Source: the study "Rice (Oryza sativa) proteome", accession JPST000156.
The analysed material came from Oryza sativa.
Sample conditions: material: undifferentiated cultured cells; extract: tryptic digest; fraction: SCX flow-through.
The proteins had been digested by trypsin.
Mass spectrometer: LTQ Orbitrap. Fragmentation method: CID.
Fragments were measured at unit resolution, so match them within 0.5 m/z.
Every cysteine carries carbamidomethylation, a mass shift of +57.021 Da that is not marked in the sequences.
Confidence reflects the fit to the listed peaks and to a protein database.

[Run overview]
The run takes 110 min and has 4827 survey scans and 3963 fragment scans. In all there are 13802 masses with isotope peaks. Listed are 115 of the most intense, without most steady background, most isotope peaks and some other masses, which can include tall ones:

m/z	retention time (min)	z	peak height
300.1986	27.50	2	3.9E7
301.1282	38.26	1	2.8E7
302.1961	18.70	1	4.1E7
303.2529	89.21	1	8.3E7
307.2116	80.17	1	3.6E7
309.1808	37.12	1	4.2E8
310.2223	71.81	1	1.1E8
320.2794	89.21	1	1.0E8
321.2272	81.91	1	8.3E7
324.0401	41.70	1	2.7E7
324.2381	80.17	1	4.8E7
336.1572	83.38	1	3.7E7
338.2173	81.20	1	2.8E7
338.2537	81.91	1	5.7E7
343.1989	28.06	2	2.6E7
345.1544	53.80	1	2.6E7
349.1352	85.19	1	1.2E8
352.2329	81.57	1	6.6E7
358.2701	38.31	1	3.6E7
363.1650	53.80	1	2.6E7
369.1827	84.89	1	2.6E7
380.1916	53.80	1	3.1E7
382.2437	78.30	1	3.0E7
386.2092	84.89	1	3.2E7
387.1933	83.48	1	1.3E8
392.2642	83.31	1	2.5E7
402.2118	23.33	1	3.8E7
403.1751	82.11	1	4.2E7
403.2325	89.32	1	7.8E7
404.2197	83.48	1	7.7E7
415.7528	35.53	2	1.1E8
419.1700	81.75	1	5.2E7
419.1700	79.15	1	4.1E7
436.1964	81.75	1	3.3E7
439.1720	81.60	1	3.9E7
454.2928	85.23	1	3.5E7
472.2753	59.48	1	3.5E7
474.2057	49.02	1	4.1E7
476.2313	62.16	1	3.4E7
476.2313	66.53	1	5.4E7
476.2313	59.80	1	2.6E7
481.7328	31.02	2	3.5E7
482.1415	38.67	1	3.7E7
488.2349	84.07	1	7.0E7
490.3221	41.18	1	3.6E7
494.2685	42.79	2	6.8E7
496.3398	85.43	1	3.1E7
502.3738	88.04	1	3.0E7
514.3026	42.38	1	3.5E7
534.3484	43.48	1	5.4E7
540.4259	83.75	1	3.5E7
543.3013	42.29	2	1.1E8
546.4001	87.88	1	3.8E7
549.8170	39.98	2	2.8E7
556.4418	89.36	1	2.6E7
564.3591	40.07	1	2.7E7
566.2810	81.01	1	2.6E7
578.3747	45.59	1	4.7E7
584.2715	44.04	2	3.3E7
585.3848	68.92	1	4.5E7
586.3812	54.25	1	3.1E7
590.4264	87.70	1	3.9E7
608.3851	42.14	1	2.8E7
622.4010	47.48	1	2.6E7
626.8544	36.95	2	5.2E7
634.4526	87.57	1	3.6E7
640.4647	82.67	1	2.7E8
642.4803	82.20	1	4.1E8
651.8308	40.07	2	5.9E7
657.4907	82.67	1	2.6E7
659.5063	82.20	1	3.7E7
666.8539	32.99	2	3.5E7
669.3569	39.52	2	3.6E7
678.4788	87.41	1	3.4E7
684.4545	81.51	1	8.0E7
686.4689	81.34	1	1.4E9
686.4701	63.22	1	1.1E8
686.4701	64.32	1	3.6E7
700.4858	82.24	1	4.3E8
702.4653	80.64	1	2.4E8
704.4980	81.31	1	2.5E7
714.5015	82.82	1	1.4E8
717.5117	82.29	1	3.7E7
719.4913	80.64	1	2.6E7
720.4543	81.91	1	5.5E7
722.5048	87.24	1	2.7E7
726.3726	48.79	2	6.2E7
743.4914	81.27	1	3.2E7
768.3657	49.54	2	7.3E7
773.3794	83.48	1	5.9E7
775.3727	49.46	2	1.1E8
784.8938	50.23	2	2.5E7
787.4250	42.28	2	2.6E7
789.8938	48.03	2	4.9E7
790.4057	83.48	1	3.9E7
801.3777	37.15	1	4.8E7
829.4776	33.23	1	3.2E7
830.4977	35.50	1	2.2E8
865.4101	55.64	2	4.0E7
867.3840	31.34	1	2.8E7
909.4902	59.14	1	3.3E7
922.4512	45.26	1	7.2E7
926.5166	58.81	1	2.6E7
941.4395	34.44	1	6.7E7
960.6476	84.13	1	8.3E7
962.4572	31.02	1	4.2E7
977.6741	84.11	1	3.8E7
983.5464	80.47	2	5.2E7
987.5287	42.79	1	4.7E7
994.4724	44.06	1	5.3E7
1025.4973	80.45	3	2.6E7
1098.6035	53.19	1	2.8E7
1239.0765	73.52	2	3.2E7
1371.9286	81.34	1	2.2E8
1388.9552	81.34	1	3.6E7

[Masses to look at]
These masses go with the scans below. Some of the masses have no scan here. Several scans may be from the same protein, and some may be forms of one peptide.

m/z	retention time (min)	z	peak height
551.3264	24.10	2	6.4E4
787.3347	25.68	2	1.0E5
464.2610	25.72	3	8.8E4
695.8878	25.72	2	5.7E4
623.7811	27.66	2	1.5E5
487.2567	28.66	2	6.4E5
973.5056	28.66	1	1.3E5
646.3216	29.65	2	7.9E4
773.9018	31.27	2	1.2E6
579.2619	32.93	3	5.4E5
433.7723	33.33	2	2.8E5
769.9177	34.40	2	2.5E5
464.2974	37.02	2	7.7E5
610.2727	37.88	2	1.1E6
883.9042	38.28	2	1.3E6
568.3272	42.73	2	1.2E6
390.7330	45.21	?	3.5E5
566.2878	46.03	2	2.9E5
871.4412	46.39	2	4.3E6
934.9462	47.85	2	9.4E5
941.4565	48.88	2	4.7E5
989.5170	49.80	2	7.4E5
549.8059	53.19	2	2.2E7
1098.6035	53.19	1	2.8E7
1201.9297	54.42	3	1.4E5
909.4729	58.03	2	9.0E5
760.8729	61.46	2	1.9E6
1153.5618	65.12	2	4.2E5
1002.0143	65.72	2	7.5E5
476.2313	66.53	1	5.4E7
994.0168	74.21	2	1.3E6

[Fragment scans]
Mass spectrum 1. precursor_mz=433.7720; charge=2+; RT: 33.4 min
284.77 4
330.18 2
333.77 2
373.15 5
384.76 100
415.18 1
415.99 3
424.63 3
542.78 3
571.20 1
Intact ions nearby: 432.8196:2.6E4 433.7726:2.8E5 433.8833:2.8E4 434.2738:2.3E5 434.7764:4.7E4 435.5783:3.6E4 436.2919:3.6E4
Matched peaks: none
Best hit: none found

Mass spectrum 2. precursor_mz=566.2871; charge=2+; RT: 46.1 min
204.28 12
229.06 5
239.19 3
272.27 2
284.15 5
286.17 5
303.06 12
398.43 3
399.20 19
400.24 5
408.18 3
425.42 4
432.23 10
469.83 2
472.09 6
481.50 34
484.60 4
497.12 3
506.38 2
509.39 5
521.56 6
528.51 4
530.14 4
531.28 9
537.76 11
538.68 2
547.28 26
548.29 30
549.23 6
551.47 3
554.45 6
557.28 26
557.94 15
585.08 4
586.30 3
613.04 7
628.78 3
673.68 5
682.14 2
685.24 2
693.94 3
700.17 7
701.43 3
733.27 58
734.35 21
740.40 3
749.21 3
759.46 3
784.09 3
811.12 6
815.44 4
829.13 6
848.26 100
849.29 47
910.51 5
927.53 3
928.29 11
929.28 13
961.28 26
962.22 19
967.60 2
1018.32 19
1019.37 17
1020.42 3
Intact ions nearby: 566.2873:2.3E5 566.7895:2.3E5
Matched peaks:
mz,ion
204.28,y2
303.06,y3
432.23,y4
547.28,y5
733.27,y6
848.26,y7
961.28,y8
481.50,y8++
1018.32,y9
284.15,b3
399.20,b4
585.08,b5
700.17,b6
829.13,b7
928.29,b8
286.17,y3-NH3
530.14,y5-NH3
682.14,b6-H2O
557.28,p-H2O++
400.24,b4 isotope
734.35,y6 isotope
849.29,y7 isotope
962.22,y8 isotope
Best hit: LGIDWDEVGK (0.99)

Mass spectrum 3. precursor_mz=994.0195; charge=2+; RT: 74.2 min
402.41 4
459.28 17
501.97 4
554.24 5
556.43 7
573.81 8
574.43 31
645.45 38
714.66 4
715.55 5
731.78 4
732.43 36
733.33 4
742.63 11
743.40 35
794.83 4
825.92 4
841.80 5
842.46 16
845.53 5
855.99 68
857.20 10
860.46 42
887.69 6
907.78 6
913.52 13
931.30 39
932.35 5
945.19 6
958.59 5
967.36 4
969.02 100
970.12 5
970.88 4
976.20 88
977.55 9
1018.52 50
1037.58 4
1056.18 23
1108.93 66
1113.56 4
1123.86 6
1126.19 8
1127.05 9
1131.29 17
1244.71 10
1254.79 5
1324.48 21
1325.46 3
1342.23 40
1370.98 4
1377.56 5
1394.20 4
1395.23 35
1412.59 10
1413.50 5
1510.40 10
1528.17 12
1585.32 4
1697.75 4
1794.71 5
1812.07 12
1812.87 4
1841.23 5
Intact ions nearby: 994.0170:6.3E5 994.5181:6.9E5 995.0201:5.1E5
Matched peaks:
mz,ion
402.41,y3
459.28,y4
574.43,y5
645.45,y6
732.43,y7
860.46,y8
931.30,y9
1018.52,y10
1244.71,y12
907.78,y17++
743.40,b6
556.43,y5-H2O
842.46,y8-H2O
913.52,y9-H2O
1113.56,y11-H2O
1324.48,b12-H2O
733.33,y7 isotope
932.35,y9 isotope
1325.46,b12-H2O isotope
Best hit: (+42.01)-MNITQILLSAQSADGNLR (0.99)

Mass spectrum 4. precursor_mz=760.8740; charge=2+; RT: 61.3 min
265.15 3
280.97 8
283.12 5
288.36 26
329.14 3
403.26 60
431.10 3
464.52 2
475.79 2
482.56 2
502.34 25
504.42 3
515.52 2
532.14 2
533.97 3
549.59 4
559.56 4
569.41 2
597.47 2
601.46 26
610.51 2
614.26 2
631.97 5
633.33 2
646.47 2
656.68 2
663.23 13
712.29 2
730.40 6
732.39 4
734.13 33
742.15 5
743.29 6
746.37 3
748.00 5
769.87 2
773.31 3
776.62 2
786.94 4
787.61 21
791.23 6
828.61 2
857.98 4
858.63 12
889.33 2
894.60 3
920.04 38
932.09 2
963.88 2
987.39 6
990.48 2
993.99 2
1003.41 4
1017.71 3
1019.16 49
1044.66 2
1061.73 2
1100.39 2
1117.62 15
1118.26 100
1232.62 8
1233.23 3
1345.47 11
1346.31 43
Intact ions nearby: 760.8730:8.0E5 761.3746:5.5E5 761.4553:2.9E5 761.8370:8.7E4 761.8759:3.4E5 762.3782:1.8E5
Matched peaks:
mz,ion
288.36,y2
403.26,y3
502.34,y4
601.46,y5
730.40,y6
787.61,y7
858.63,y8
987.39,y9
631.97,y11++
663.23,b5
734.13,b6
791.23,b7
920.04,b8
1019.16,b9
1118.26,b10
1346.31,b12
773.31,b7-H2O
Best hit: (-17.03)-QFFQEAGEVVDIR (0.99)

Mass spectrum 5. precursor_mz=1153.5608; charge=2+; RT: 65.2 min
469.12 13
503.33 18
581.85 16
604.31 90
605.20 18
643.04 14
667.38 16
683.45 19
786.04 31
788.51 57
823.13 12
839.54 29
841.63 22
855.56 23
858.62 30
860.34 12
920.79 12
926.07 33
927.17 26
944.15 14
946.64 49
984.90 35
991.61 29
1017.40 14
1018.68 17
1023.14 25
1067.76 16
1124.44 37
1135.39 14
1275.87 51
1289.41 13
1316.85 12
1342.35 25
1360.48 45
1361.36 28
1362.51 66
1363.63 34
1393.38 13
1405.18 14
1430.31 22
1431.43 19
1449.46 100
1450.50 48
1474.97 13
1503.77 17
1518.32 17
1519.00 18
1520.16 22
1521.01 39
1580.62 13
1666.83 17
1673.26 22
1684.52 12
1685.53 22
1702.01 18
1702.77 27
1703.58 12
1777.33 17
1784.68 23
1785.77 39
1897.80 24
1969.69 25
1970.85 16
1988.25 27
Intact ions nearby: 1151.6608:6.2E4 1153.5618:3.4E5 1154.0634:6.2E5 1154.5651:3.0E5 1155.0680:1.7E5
Matched peaks:
mz,ion
503.33,y5
604.31,y6
788.51,y8
946.64,y10
1017.40,y11
1275.87,y13
1362.51,y14
1449.46,y15
1521.01,y16
1784.68,y18
1897.80,y19
1023.14,y20++
1289.41,b12
1360.48,b13
1702.77,b17
1503.77,y16-NH3
1666.83,y17-NH3
839.54,b8-H2O
1785.77,b18-H2O
1361.36,b13 isotope
1363.63,y14 isotope
1450.50,y15 isotope
1703.58,b17 isotope
Best hit: GFGFITYASSEEASAAITALDGK (0.99)

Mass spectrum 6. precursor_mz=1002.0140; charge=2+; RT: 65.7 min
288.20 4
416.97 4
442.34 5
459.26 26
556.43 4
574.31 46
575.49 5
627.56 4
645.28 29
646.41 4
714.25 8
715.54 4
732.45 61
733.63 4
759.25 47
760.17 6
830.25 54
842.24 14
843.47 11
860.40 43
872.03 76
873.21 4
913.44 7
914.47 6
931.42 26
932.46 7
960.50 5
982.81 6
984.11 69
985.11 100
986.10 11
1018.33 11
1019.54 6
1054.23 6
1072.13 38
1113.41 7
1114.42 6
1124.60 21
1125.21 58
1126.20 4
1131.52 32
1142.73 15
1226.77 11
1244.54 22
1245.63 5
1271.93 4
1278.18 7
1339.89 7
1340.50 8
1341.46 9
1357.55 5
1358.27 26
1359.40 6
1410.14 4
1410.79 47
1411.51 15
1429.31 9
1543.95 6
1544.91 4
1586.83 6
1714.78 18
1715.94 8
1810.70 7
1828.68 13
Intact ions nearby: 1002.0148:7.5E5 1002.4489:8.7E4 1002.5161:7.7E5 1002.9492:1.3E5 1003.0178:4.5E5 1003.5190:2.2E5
Against scan 3, this peptide measures about 15.99 Da heavier. Recurring here: scan 3's y4, y5, y6, y7, y8, y9, y10 and y12. Shifted by that mass: scan 3's b6 to 759.25.
Matched peaks:
mz,ion
288.20,y2
459.26,y4
574.31,y5
645.28,y6
732.45,y7
860.40,y8
931.42,y9
1018.33,y10
1131.52,y11
1244.54,y12
1357.55,y13
1586.83,y15
416.97,b3
759.25,b6
872.03,b7
985.11,b8
1828.68,b17
714.25,y7-H2O
842.24,y8-H2O
913.44,y9-H2O
1113.41,y11-H2O
1341.46,b12-NH3
1411.51,b13-H2O
1810.70,b17-H2O
575.49,y5 isotope
646.41,y6 isotope
733.63,y7 isotope
760.17,b6 isotope
873.21,b7 isotope
932.46,y9 isotope
986.10,b8 isotope
1245.63,y12 isotope
Best hit: (+42.01)-M(+15.99)NITQILLSAQSADGNLR (0.99)

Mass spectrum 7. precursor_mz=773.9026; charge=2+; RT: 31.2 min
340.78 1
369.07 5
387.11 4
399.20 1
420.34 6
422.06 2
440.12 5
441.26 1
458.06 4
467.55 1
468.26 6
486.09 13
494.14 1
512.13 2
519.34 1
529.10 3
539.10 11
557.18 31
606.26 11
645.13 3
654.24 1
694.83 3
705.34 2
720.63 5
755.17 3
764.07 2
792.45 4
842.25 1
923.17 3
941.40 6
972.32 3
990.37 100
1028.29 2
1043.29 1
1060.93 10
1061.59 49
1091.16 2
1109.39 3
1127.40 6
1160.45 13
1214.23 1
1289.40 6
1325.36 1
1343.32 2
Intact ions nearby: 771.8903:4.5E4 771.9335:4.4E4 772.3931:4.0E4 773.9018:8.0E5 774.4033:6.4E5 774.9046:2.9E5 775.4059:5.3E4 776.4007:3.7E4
Matched peaks:
mz,ion
420.34,y4
606.26,y6
705.34,y7
792.45,y8
990.37,y10
1061.59,y11
1160.45,y12
1289.40,y13
645.13,y13++
694.83,y14++
387.11,b4
486.09,b5
557.18,b6
654.24,b7
755.17,b8
941.40,b10
1127.40,b12
972.32,y10-H2O
369.07,b4-H2O
468.26,b5-H2O
539.10,b6-H2O
1109.39,b12-H2O
458.06,a5
529.10,a6
Best hit: SAVEVAPTSVSVSEGK (0.99)

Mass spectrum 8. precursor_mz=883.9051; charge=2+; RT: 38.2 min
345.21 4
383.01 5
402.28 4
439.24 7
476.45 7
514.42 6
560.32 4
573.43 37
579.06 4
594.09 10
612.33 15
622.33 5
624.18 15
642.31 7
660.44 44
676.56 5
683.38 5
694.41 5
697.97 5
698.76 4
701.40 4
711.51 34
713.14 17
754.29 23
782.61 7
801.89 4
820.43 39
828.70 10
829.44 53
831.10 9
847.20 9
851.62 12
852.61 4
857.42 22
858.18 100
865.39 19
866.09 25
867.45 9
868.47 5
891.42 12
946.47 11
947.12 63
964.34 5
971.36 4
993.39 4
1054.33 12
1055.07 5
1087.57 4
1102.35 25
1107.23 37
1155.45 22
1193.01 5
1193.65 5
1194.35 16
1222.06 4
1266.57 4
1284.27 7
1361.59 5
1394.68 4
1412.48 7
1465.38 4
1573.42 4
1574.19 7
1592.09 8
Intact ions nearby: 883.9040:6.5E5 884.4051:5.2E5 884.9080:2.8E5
Matched peaks:
mz,ion
573.43,y5
660.44,y6
820.43,y7
891.42,y8
1054.33,y9
1155.45,y10
1412.48,y12
612.33,b5
713.14,b6
947.12,b8
1107.23,b9
1194.35,b10
642.31,y6-H2O
1266.57,y11-H2O
1394.68,y12-H2O
754.29,y13-H2O++
594.09,b5-H2O
Best hit: (+42.01)-AQLQETYACSPATER (0.99)

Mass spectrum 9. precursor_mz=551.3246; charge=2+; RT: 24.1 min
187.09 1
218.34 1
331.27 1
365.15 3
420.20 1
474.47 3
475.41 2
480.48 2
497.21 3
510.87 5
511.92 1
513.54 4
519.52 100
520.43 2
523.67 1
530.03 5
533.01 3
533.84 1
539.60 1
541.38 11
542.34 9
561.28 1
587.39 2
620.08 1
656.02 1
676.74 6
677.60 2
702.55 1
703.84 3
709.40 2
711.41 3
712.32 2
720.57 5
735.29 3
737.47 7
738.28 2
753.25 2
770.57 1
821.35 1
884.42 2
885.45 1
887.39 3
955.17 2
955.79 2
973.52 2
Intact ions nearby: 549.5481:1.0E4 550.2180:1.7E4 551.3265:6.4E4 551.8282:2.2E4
Matched peaks: none
Best hit: no reliable match

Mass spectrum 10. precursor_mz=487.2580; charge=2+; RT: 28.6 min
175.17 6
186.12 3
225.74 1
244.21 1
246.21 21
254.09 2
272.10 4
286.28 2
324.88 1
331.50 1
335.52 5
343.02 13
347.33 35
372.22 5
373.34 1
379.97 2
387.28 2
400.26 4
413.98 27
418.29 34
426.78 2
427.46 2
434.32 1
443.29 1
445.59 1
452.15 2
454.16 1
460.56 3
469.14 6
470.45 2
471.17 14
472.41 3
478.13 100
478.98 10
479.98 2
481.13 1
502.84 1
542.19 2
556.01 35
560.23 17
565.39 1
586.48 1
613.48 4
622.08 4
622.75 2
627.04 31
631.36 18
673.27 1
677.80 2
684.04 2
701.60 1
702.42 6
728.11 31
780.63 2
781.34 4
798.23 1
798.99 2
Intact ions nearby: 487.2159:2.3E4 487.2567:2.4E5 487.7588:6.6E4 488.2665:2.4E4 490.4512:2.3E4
Matched peaks:
mz,ion
175.17,y1
246.21,y2
347.33,y3
418.29,y4
560.23,y6
631.36,y7
702.42,y8
272.10,b3
343.02,b4
413.98,b5
556.01,b7
627.04,b8
728.11,b9
400.26,y4-H2O
471.17,y5-H2O
613.48,y7-H2O
781.34,b10-H2O
478.13,p-H2O++
Best hit: (+42.01)-ASAAAAAATAR (0.99)

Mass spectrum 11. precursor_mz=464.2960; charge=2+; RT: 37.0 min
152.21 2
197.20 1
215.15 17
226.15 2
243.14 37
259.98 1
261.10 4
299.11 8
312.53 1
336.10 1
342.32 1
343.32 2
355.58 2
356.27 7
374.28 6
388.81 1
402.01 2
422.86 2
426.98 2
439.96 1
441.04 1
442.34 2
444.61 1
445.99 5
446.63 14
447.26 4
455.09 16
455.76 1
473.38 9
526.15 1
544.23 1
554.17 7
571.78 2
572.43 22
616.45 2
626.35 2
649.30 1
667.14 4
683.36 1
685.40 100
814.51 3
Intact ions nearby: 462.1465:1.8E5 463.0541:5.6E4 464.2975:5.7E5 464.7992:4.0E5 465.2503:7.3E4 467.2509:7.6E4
Matched peaks:
mz,ion
261.10,y2
374.28,y3
473.38,y4
572.43,y5
685.40,y6
814.51,y7
243.14,b2
554.17,b5
215.15,a2
Best hit: LEIVVINK (0.99)

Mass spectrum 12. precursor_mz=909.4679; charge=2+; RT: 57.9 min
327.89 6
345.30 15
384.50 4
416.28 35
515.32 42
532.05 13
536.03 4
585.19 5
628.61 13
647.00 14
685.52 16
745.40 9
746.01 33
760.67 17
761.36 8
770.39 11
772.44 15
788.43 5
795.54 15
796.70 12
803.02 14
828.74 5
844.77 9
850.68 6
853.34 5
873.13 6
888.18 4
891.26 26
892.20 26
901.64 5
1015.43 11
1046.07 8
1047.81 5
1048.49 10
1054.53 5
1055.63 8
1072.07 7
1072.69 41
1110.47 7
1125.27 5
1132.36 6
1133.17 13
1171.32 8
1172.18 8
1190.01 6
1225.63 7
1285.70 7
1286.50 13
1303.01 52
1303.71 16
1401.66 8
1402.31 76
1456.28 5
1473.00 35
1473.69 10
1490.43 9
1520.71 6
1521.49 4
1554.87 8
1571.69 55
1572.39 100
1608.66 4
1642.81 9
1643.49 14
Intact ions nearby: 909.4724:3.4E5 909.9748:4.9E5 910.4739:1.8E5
Matched peaks:
mz,ion
345.30,y3
416.28,y4
515.32,y5
685.52,y7
772.44,y8
1015.43,y10
1072.69,y11
1171.32,y12
1286.50,y13
1490.43,y15
795.54,y16++
844.77,y17++
532.05,b5
647.00,b6
803.02,b8
1046.07,b10
1133.17,b11
1402.31,b14
1473.69,b15
1572.39,b16
1643.49,b17
1054.53,y11-H2O
746.01,b7 or y15++
Best hit: (+42.01)-SVVGFDVGNESGIVAVAR (0.90)

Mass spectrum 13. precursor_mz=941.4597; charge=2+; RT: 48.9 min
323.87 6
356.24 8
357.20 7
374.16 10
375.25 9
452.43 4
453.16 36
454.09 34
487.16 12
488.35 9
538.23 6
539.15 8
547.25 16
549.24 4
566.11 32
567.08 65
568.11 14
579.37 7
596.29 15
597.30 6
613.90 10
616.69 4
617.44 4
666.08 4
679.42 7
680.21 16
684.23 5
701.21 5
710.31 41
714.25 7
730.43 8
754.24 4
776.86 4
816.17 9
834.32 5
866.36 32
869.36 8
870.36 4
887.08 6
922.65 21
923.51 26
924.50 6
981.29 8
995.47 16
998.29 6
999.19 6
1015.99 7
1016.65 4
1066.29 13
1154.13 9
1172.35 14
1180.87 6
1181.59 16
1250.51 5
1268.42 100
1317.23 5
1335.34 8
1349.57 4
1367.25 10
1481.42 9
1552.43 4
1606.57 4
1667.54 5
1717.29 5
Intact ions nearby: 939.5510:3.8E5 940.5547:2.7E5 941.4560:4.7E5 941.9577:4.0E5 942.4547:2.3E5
Matched peaks:
mz,ion
547.25,y5
710.31,y6
866.36,y8
995.47,y9
1066.29,y10
1181.59,y11
1268.42,y12
1367.25,y13
1481.42,y14
1552.43,y15
776.86,y15++
1667.54,y16
834.32,y16++
613.90,b6
701.21,b7
816.17,b8
887.08,b9
1172.35,b12
1335.34,b13
1606.57,b16
1250.51,y12-H2O
1349.57,y13-H2O
596.29,b6-H2O
869.36,b9-H2O
998.29,b10-H2O
999.19,b10-NH3
1317.23,b13-H2O
487.16,a5
Best hit: TIDANVSDAEGVYSALEK (0.99)

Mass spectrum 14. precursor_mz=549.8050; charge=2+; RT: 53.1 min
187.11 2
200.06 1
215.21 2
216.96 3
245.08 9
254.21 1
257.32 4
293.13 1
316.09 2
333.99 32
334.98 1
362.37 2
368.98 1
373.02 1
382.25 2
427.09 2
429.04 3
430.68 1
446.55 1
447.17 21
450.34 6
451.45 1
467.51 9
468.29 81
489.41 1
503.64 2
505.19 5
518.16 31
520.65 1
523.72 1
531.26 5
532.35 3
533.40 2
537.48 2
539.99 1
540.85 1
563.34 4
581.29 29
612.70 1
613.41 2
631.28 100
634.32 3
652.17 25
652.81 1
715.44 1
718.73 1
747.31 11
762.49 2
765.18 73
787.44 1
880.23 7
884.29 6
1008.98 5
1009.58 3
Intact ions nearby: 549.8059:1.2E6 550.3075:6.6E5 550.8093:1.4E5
Matched peaks:
mz,ion
333.99,y3
447.17,y4
518.16,y5
631.28,y6
884.29,y9
468.29,b5
581.29,b6
652.17,b7
765.18,b8
880.23,b9
1009.58,b10
316.09,y3-H2O
429.04,y4-H2O
613.41,y6-H2O
450.34,b5-H2O
563.34,b6-H2O
634.32,b7-H2O
747.31,b8-H2O
451.45,b5-H2O isotope
Best hit: TLPGVLALDEA (0.99)

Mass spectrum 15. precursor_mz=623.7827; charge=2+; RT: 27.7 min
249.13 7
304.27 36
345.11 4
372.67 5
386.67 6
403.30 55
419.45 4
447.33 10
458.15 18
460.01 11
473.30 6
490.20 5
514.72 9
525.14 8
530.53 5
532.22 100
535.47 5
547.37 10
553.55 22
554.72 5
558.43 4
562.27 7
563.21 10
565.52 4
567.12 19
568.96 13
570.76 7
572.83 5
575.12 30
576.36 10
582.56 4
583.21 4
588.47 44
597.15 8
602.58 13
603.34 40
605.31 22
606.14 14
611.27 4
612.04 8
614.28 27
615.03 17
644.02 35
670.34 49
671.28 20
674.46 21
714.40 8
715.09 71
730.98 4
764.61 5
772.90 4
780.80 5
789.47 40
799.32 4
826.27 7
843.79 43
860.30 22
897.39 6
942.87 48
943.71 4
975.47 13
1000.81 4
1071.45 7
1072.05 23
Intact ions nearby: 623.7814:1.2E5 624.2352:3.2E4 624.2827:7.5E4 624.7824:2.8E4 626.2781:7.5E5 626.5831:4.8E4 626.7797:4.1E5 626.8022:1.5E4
Matched peaks:
mz,ion
304.27,y2
403.30,y3
532.22,y4
603.34,y5
674.46,y6
789.47,y7
860.30,y8
975.47,y9
567.12,y11++
458.15,b5
644.02,b7
715.09,b8
826.27,b9-H2O
615.03,p-H2O++
Best hit: (+42.01)-AASDADAAEVER (0.99)

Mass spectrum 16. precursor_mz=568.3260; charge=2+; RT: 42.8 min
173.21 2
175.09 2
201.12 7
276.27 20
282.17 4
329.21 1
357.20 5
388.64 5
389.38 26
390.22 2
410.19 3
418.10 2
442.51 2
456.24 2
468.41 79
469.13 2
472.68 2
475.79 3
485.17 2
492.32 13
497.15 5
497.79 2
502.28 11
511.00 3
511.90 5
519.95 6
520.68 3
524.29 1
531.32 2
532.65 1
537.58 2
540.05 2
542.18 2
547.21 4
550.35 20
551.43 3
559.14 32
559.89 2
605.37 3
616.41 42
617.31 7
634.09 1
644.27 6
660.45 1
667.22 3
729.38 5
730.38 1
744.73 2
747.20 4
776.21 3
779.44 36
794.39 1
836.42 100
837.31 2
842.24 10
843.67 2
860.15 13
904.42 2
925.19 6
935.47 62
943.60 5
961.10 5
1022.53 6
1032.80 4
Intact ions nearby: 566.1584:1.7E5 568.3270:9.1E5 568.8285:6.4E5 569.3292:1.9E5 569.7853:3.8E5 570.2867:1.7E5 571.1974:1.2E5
Matched peaks:
mz,ion
175.09,y1
276.27,y2
389.38,y3
502.28,y4
616.41,y5
779.44,y6
836.42,y7
935.47,y8
468.41,y8++
1022.53,y9
511.90,y9++
201.12,b2
357.20,b4
282.17,b3-H2O
729.38,b7-H2O
943.60,b9-H2O
492.32,a5
559.14,p-H2O++
390.22,y3 isotope
837.31,y7 isotope
Best hit: LSVGYNILTR (0.99)

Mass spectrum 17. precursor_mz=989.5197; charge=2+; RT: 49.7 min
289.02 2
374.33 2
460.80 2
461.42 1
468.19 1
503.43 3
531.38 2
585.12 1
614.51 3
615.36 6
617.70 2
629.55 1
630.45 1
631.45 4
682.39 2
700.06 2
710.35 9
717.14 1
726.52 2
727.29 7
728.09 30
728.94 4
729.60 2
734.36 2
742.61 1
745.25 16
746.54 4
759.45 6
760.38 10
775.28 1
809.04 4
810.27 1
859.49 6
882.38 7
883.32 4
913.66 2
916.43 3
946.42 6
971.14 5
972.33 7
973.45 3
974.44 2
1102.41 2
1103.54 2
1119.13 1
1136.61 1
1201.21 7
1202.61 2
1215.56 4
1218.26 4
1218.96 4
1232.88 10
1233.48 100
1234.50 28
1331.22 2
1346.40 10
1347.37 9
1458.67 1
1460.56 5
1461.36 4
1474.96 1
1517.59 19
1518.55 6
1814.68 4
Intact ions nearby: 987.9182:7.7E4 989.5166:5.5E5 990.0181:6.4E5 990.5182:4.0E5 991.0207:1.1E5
Matched peaks:
mz,ion
374.33,y3
760.38,y6
859.49,y7
1233.48,y10
1346.40,y11
1460.56,y12
1517.59,y13
759.45,y13++
809.04,y14++
882.38,y15++
745.25,b7
1218.26,b11
1215.56,y10-H2O
615.36,b6-NH3
727.29,b7-H2O
728.09,b7-NH3
1814.68,b16-NH3
728.94,b7-NH3 isotope
1234.50,y10 isotope
1347.37,y11 isotope
1518.55,y13 isotope
Best hit: TLFVGNLPYNVEQEQVK (0.99)

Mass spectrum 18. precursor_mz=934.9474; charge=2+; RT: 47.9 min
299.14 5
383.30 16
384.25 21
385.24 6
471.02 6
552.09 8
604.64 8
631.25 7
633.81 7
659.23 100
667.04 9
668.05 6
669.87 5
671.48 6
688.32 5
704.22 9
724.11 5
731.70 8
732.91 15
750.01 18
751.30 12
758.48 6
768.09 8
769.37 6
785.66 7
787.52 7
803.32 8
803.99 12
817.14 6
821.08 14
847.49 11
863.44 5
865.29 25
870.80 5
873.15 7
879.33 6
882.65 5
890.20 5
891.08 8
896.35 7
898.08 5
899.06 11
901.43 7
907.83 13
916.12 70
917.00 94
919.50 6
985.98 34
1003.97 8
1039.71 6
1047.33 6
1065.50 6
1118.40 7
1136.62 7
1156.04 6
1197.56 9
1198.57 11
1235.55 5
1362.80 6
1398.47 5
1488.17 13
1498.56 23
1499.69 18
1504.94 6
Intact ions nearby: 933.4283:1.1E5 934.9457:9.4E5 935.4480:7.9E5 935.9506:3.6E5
Matched peaks:
mz,ion
750.01,y7
865.29,y8
1398.47,y13
471.02,b4
633.81,b5
732.91,b6
803.99,b7
891.08,b8
1047.33,y10-H2O
873.15,b8-H2O
Best hit: (+42.01)-AEEVYVASIDQGTTSTR (0.90)

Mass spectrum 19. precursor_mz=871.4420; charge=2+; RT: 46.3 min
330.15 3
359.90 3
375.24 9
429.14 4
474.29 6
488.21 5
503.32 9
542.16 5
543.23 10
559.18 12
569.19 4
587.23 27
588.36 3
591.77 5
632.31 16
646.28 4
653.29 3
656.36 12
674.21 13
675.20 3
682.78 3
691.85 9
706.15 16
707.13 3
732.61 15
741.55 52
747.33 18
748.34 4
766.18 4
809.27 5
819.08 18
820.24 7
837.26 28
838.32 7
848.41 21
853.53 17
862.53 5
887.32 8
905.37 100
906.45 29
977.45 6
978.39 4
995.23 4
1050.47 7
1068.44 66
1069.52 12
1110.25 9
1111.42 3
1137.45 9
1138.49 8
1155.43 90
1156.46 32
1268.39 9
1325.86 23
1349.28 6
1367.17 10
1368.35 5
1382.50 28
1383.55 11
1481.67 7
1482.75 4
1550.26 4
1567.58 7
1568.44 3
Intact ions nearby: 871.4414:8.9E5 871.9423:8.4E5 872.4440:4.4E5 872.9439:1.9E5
Matched peaks:
mz,ion
375.24,y3
503.32,y4
632.31,y5
747.33,y6
848.41,y7
905.37,y8
1068.44,y9
1155.43,y10
1268.39,y11
1325.86,y12
1382.50,y13
691.85,y13++
1481.67,y14
741.55,y14++
474.29,b5
587.23,b6
674.21,b7
837.26,b8
1110.25,b11
1567.58,b15
887.32,y8-H2O
1050.47,y9-H2O
1137.45,y10-H2O
656.36,b7-H2O
977.45,b10-H2O
559.18,a6
646.28,a7
862.53,p-H2O++
588.36,b6 isotope
675.20,b7 isotope
748.34,y6 isotope
838.32,b8 isotope
906.45,y8 isotope
978.39,b10-H2O isotope
1069.52,y9 isotope
1111.42,b11 isotope
1156.46,y10 isotope
1383.55,y13 isotope
1482.75,y14 isotope
1568.44,b15 isotope
Best hit: LFVGGLSYGTDEQSLR (0.99)

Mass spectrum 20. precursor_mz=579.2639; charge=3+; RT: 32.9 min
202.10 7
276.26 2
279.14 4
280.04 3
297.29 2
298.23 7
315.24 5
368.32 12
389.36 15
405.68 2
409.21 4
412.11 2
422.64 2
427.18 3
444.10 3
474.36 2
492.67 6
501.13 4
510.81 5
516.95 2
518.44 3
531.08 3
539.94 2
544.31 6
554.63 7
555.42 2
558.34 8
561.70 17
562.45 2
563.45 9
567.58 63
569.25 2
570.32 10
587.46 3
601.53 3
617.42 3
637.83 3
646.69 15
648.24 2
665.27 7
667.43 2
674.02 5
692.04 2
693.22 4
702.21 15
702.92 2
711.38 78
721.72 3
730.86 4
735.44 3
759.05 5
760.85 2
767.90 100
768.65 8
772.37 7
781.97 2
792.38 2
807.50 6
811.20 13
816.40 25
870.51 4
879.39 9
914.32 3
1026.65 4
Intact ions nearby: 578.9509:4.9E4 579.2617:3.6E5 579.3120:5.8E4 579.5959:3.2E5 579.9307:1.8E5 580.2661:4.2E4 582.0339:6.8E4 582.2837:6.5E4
Matched peaks:
mz,ion
276.26,y2
389.36,y3
518.44,y4
735.44,y6
368.32,y6++
879.39,y8
646.69,y11++
711.38,y12++
767.90,y13++
811.20,y14++
202.10,b2
315.24,b3
444.10,b4
914.32,b8
730.86,b13++
558.34,y5-NH3
702.21,y12-H2O++
427.18,b4-NH3
Best hit: NSLEEHFGSCGEITR (0.99)

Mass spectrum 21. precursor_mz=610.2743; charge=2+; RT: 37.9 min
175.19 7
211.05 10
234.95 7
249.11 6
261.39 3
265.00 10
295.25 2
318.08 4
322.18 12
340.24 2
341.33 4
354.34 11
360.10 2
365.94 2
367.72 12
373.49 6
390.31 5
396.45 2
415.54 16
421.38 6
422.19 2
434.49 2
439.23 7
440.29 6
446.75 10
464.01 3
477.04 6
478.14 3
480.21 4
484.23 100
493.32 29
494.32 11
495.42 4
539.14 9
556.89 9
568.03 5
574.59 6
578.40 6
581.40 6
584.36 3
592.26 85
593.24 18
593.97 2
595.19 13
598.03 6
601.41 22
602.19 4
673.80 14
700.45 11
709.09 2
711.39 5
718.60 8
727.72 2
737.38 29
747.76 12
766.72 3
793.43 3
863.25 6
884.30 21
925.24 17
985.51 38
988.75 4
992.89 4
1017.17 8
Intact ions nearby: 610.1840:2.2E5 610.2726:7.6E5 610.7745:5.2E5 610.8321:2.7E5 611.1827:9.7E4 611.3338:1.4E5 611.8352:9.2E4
Matched peaks:
mz,ion
175.19,y1
322.18,y2
493.32,y4
737.38,y6
884.30,y7
985.51,y8
484.23,y8-H2O++
584.36,a5
601.41,p-H2O++
494.32,y4 isotope
Best hit: FSTFEDGNFR (0.98)

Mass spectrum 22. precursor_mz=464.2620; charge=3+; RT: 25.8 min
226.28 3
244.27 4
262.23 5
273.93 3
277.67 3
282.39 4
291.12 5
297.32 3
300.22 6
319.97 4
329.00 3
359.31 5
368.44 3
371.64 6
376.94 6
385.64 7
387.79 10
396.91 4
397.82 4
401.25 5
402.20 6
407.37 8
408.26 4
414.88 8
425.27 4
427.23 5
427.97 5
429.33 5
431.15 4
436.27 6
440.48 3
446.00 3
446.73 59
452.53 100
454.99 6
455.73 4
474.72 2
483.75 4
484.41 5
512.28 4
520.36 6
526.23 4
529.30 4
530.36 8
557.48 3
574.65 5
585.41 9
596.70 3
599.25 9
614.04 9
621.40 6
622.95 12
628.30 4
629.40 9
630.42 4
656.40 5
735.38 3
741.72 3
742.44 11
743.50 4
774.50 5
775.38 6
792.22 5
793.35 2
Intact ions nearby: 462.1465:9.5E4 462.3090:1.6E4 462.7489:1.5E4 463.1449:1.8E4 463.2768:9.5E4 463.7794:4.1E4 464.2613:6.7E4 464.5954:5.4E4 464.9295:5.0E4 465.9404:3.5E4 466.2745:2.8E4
Matched peaks:
mz,ion
407.37,y3
520.36,y4
621.40,y5
735.38,y6
226.28,b2
297.32,b3
425.27,b4
512.28,b5
599.25,b6
656.40,b7
387.79,y7-H2O++
614.04,b12-H2O++
622.95,b12++ or y12-H2O++
Best hit: KPAQSSGNTIFIK (0.99)

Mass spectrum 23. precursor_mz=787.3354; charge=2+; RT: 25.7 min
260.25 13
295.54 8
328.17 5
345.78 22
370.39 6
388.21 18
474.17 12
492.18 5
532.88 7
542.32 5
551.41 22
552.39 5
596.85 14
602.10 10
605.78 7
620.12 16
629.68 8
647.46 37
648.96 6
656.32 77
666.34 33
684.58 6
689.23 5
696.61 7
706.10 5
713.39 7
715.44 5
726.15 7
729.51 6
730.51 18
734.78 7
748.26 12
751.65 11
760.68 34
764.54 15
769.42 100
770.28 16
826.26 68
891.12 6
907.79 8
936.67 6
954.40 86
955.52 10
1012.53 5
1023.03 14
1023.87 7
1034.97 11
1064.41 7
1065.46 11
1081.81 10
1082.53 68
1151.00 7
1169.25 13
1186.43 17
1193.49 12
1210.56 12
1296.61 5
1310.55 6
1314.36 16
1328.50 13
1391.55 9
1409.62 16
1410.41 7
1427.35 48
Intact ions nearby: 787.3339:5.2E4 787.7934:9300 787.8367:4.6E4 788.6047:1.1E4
Matched peaks: none
Best hit: unassigned

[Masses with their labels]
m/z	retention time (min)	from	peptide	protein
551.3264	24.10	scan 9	unassigned	-
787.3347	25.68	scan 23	unassigned	-
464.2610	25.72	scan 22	KPAQSSGNTIFIK	Os04g0620700
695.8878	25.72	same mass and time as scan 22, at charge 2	KPAQSSGNTIFIK	Os04g0620700
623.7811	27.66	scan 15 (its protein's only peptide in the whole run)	(+42.01)-AASDADAAEVER	API5 (rests on one peptide)
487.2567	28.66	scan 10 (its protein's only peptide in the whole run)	(+42.01)-ASAAAAAATAR	Os01g0172200 (rests on one peptide)
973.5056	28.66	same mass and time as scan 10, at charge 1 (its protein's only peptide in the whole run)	(+42.01)-ASAAAAAATAR	Os01g0172200 (rests on one peptide)
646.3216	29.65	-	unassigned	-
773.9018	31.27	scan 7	SAVEVAPTSVSVSEGK	Os04g0620700
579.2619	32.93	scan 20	NSLEEHFGSCGEITR	Os04g0620700
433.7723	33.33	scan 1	unassigned	-
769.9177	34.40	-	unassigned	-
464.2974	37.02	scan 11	LEIVVINK	PBF1
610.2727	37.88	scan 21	FSTFEDGNFR	Os04g0620700
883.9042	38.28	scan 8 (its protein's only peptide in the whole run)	(+42.01)-AQLQETYACSPATER	66 kDa stress protein (Q7F5T9) (rests on one peptide)
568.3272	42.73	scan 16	LSVGYNILTR	PBF1
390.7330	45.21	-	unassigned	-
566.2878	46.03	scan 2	LGIDWDEVGK	Putative transaldolase (Q8S1Y0)
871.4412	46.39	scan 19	LFVGGLSYGTDEQSLR	Os12g0502200 protein (Q2QQ97)
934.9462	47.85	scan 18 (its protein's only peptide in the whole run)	(+42.01)-AEEVYVASIDQGTTSTR	OGK1 (rests on one peptide)
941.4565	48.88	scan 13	TIDANVSDAEGVYSALEK	Putative transaldolase (Q8S1Y0)
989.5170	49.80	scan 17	TLFVGNLPYNVEQEQVK	Os04g0620700
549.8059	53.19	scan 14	TLPGVLALDEA	Phosphoglycerate kinase (B9EZR6)
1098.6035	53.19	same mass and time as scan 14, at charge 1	TLPGVLALDEA	Phosphoglycerate kinase (B9EZR6)
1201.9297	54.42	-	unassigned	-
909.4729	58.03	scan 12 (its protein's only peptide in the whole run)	(+42.01)-SVVGFDVGNESGIVAVAR	Heat shock protein Hsp70 (B9FI09) (rests on one peptide)
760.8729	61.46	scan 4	(-17.03)-QFFQEAGEVVDIR	Os04g0620700
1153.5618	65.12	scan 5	GFGFITYASSEEASAAITALDGK	Os12g0502200 protein (Q2QQ97)
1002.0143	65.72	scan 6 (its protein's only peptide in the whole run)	(+42.01)-M(+15.99)NITQILLSAQSADGNLR	Importin beta 1 (B9FH83) (rests on one peptide)
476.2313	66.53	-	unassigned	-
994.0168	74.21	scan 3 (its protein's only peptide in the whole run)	(+42.01)-MNITQILLSAQSADGNLR	Importin beta 1 (B9FH83) (rests on one peptide)

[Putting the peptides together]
- Scans 2 and 13: 2 peptides of Putative transaldolase (P0482D04.14, Q8S1Y0). These scans cover residues 456-483 of its 517 residues.
- Scans 4, 7, 17, 20, 21 and 22: 6 peptides of Nucleolin 2 (Os04g0620700, Q7XTT4). These scans cover residues 8-23, 450-489, 542-554 and 567-581 of its 707 residues.
- Scans 5 and 19: 2 peptides of Os12g0502200 protein (LOC_Os12g31800, Q2QQ97). These scans cover residues 33-48 and 73-95 of its 258 residues.
- Scans 11 and 16: 2 peptides of Proteasome subunit beta type-1 (PBF1, O64464). These scans cover residues 33-42 and 201-208 of its 221 residues.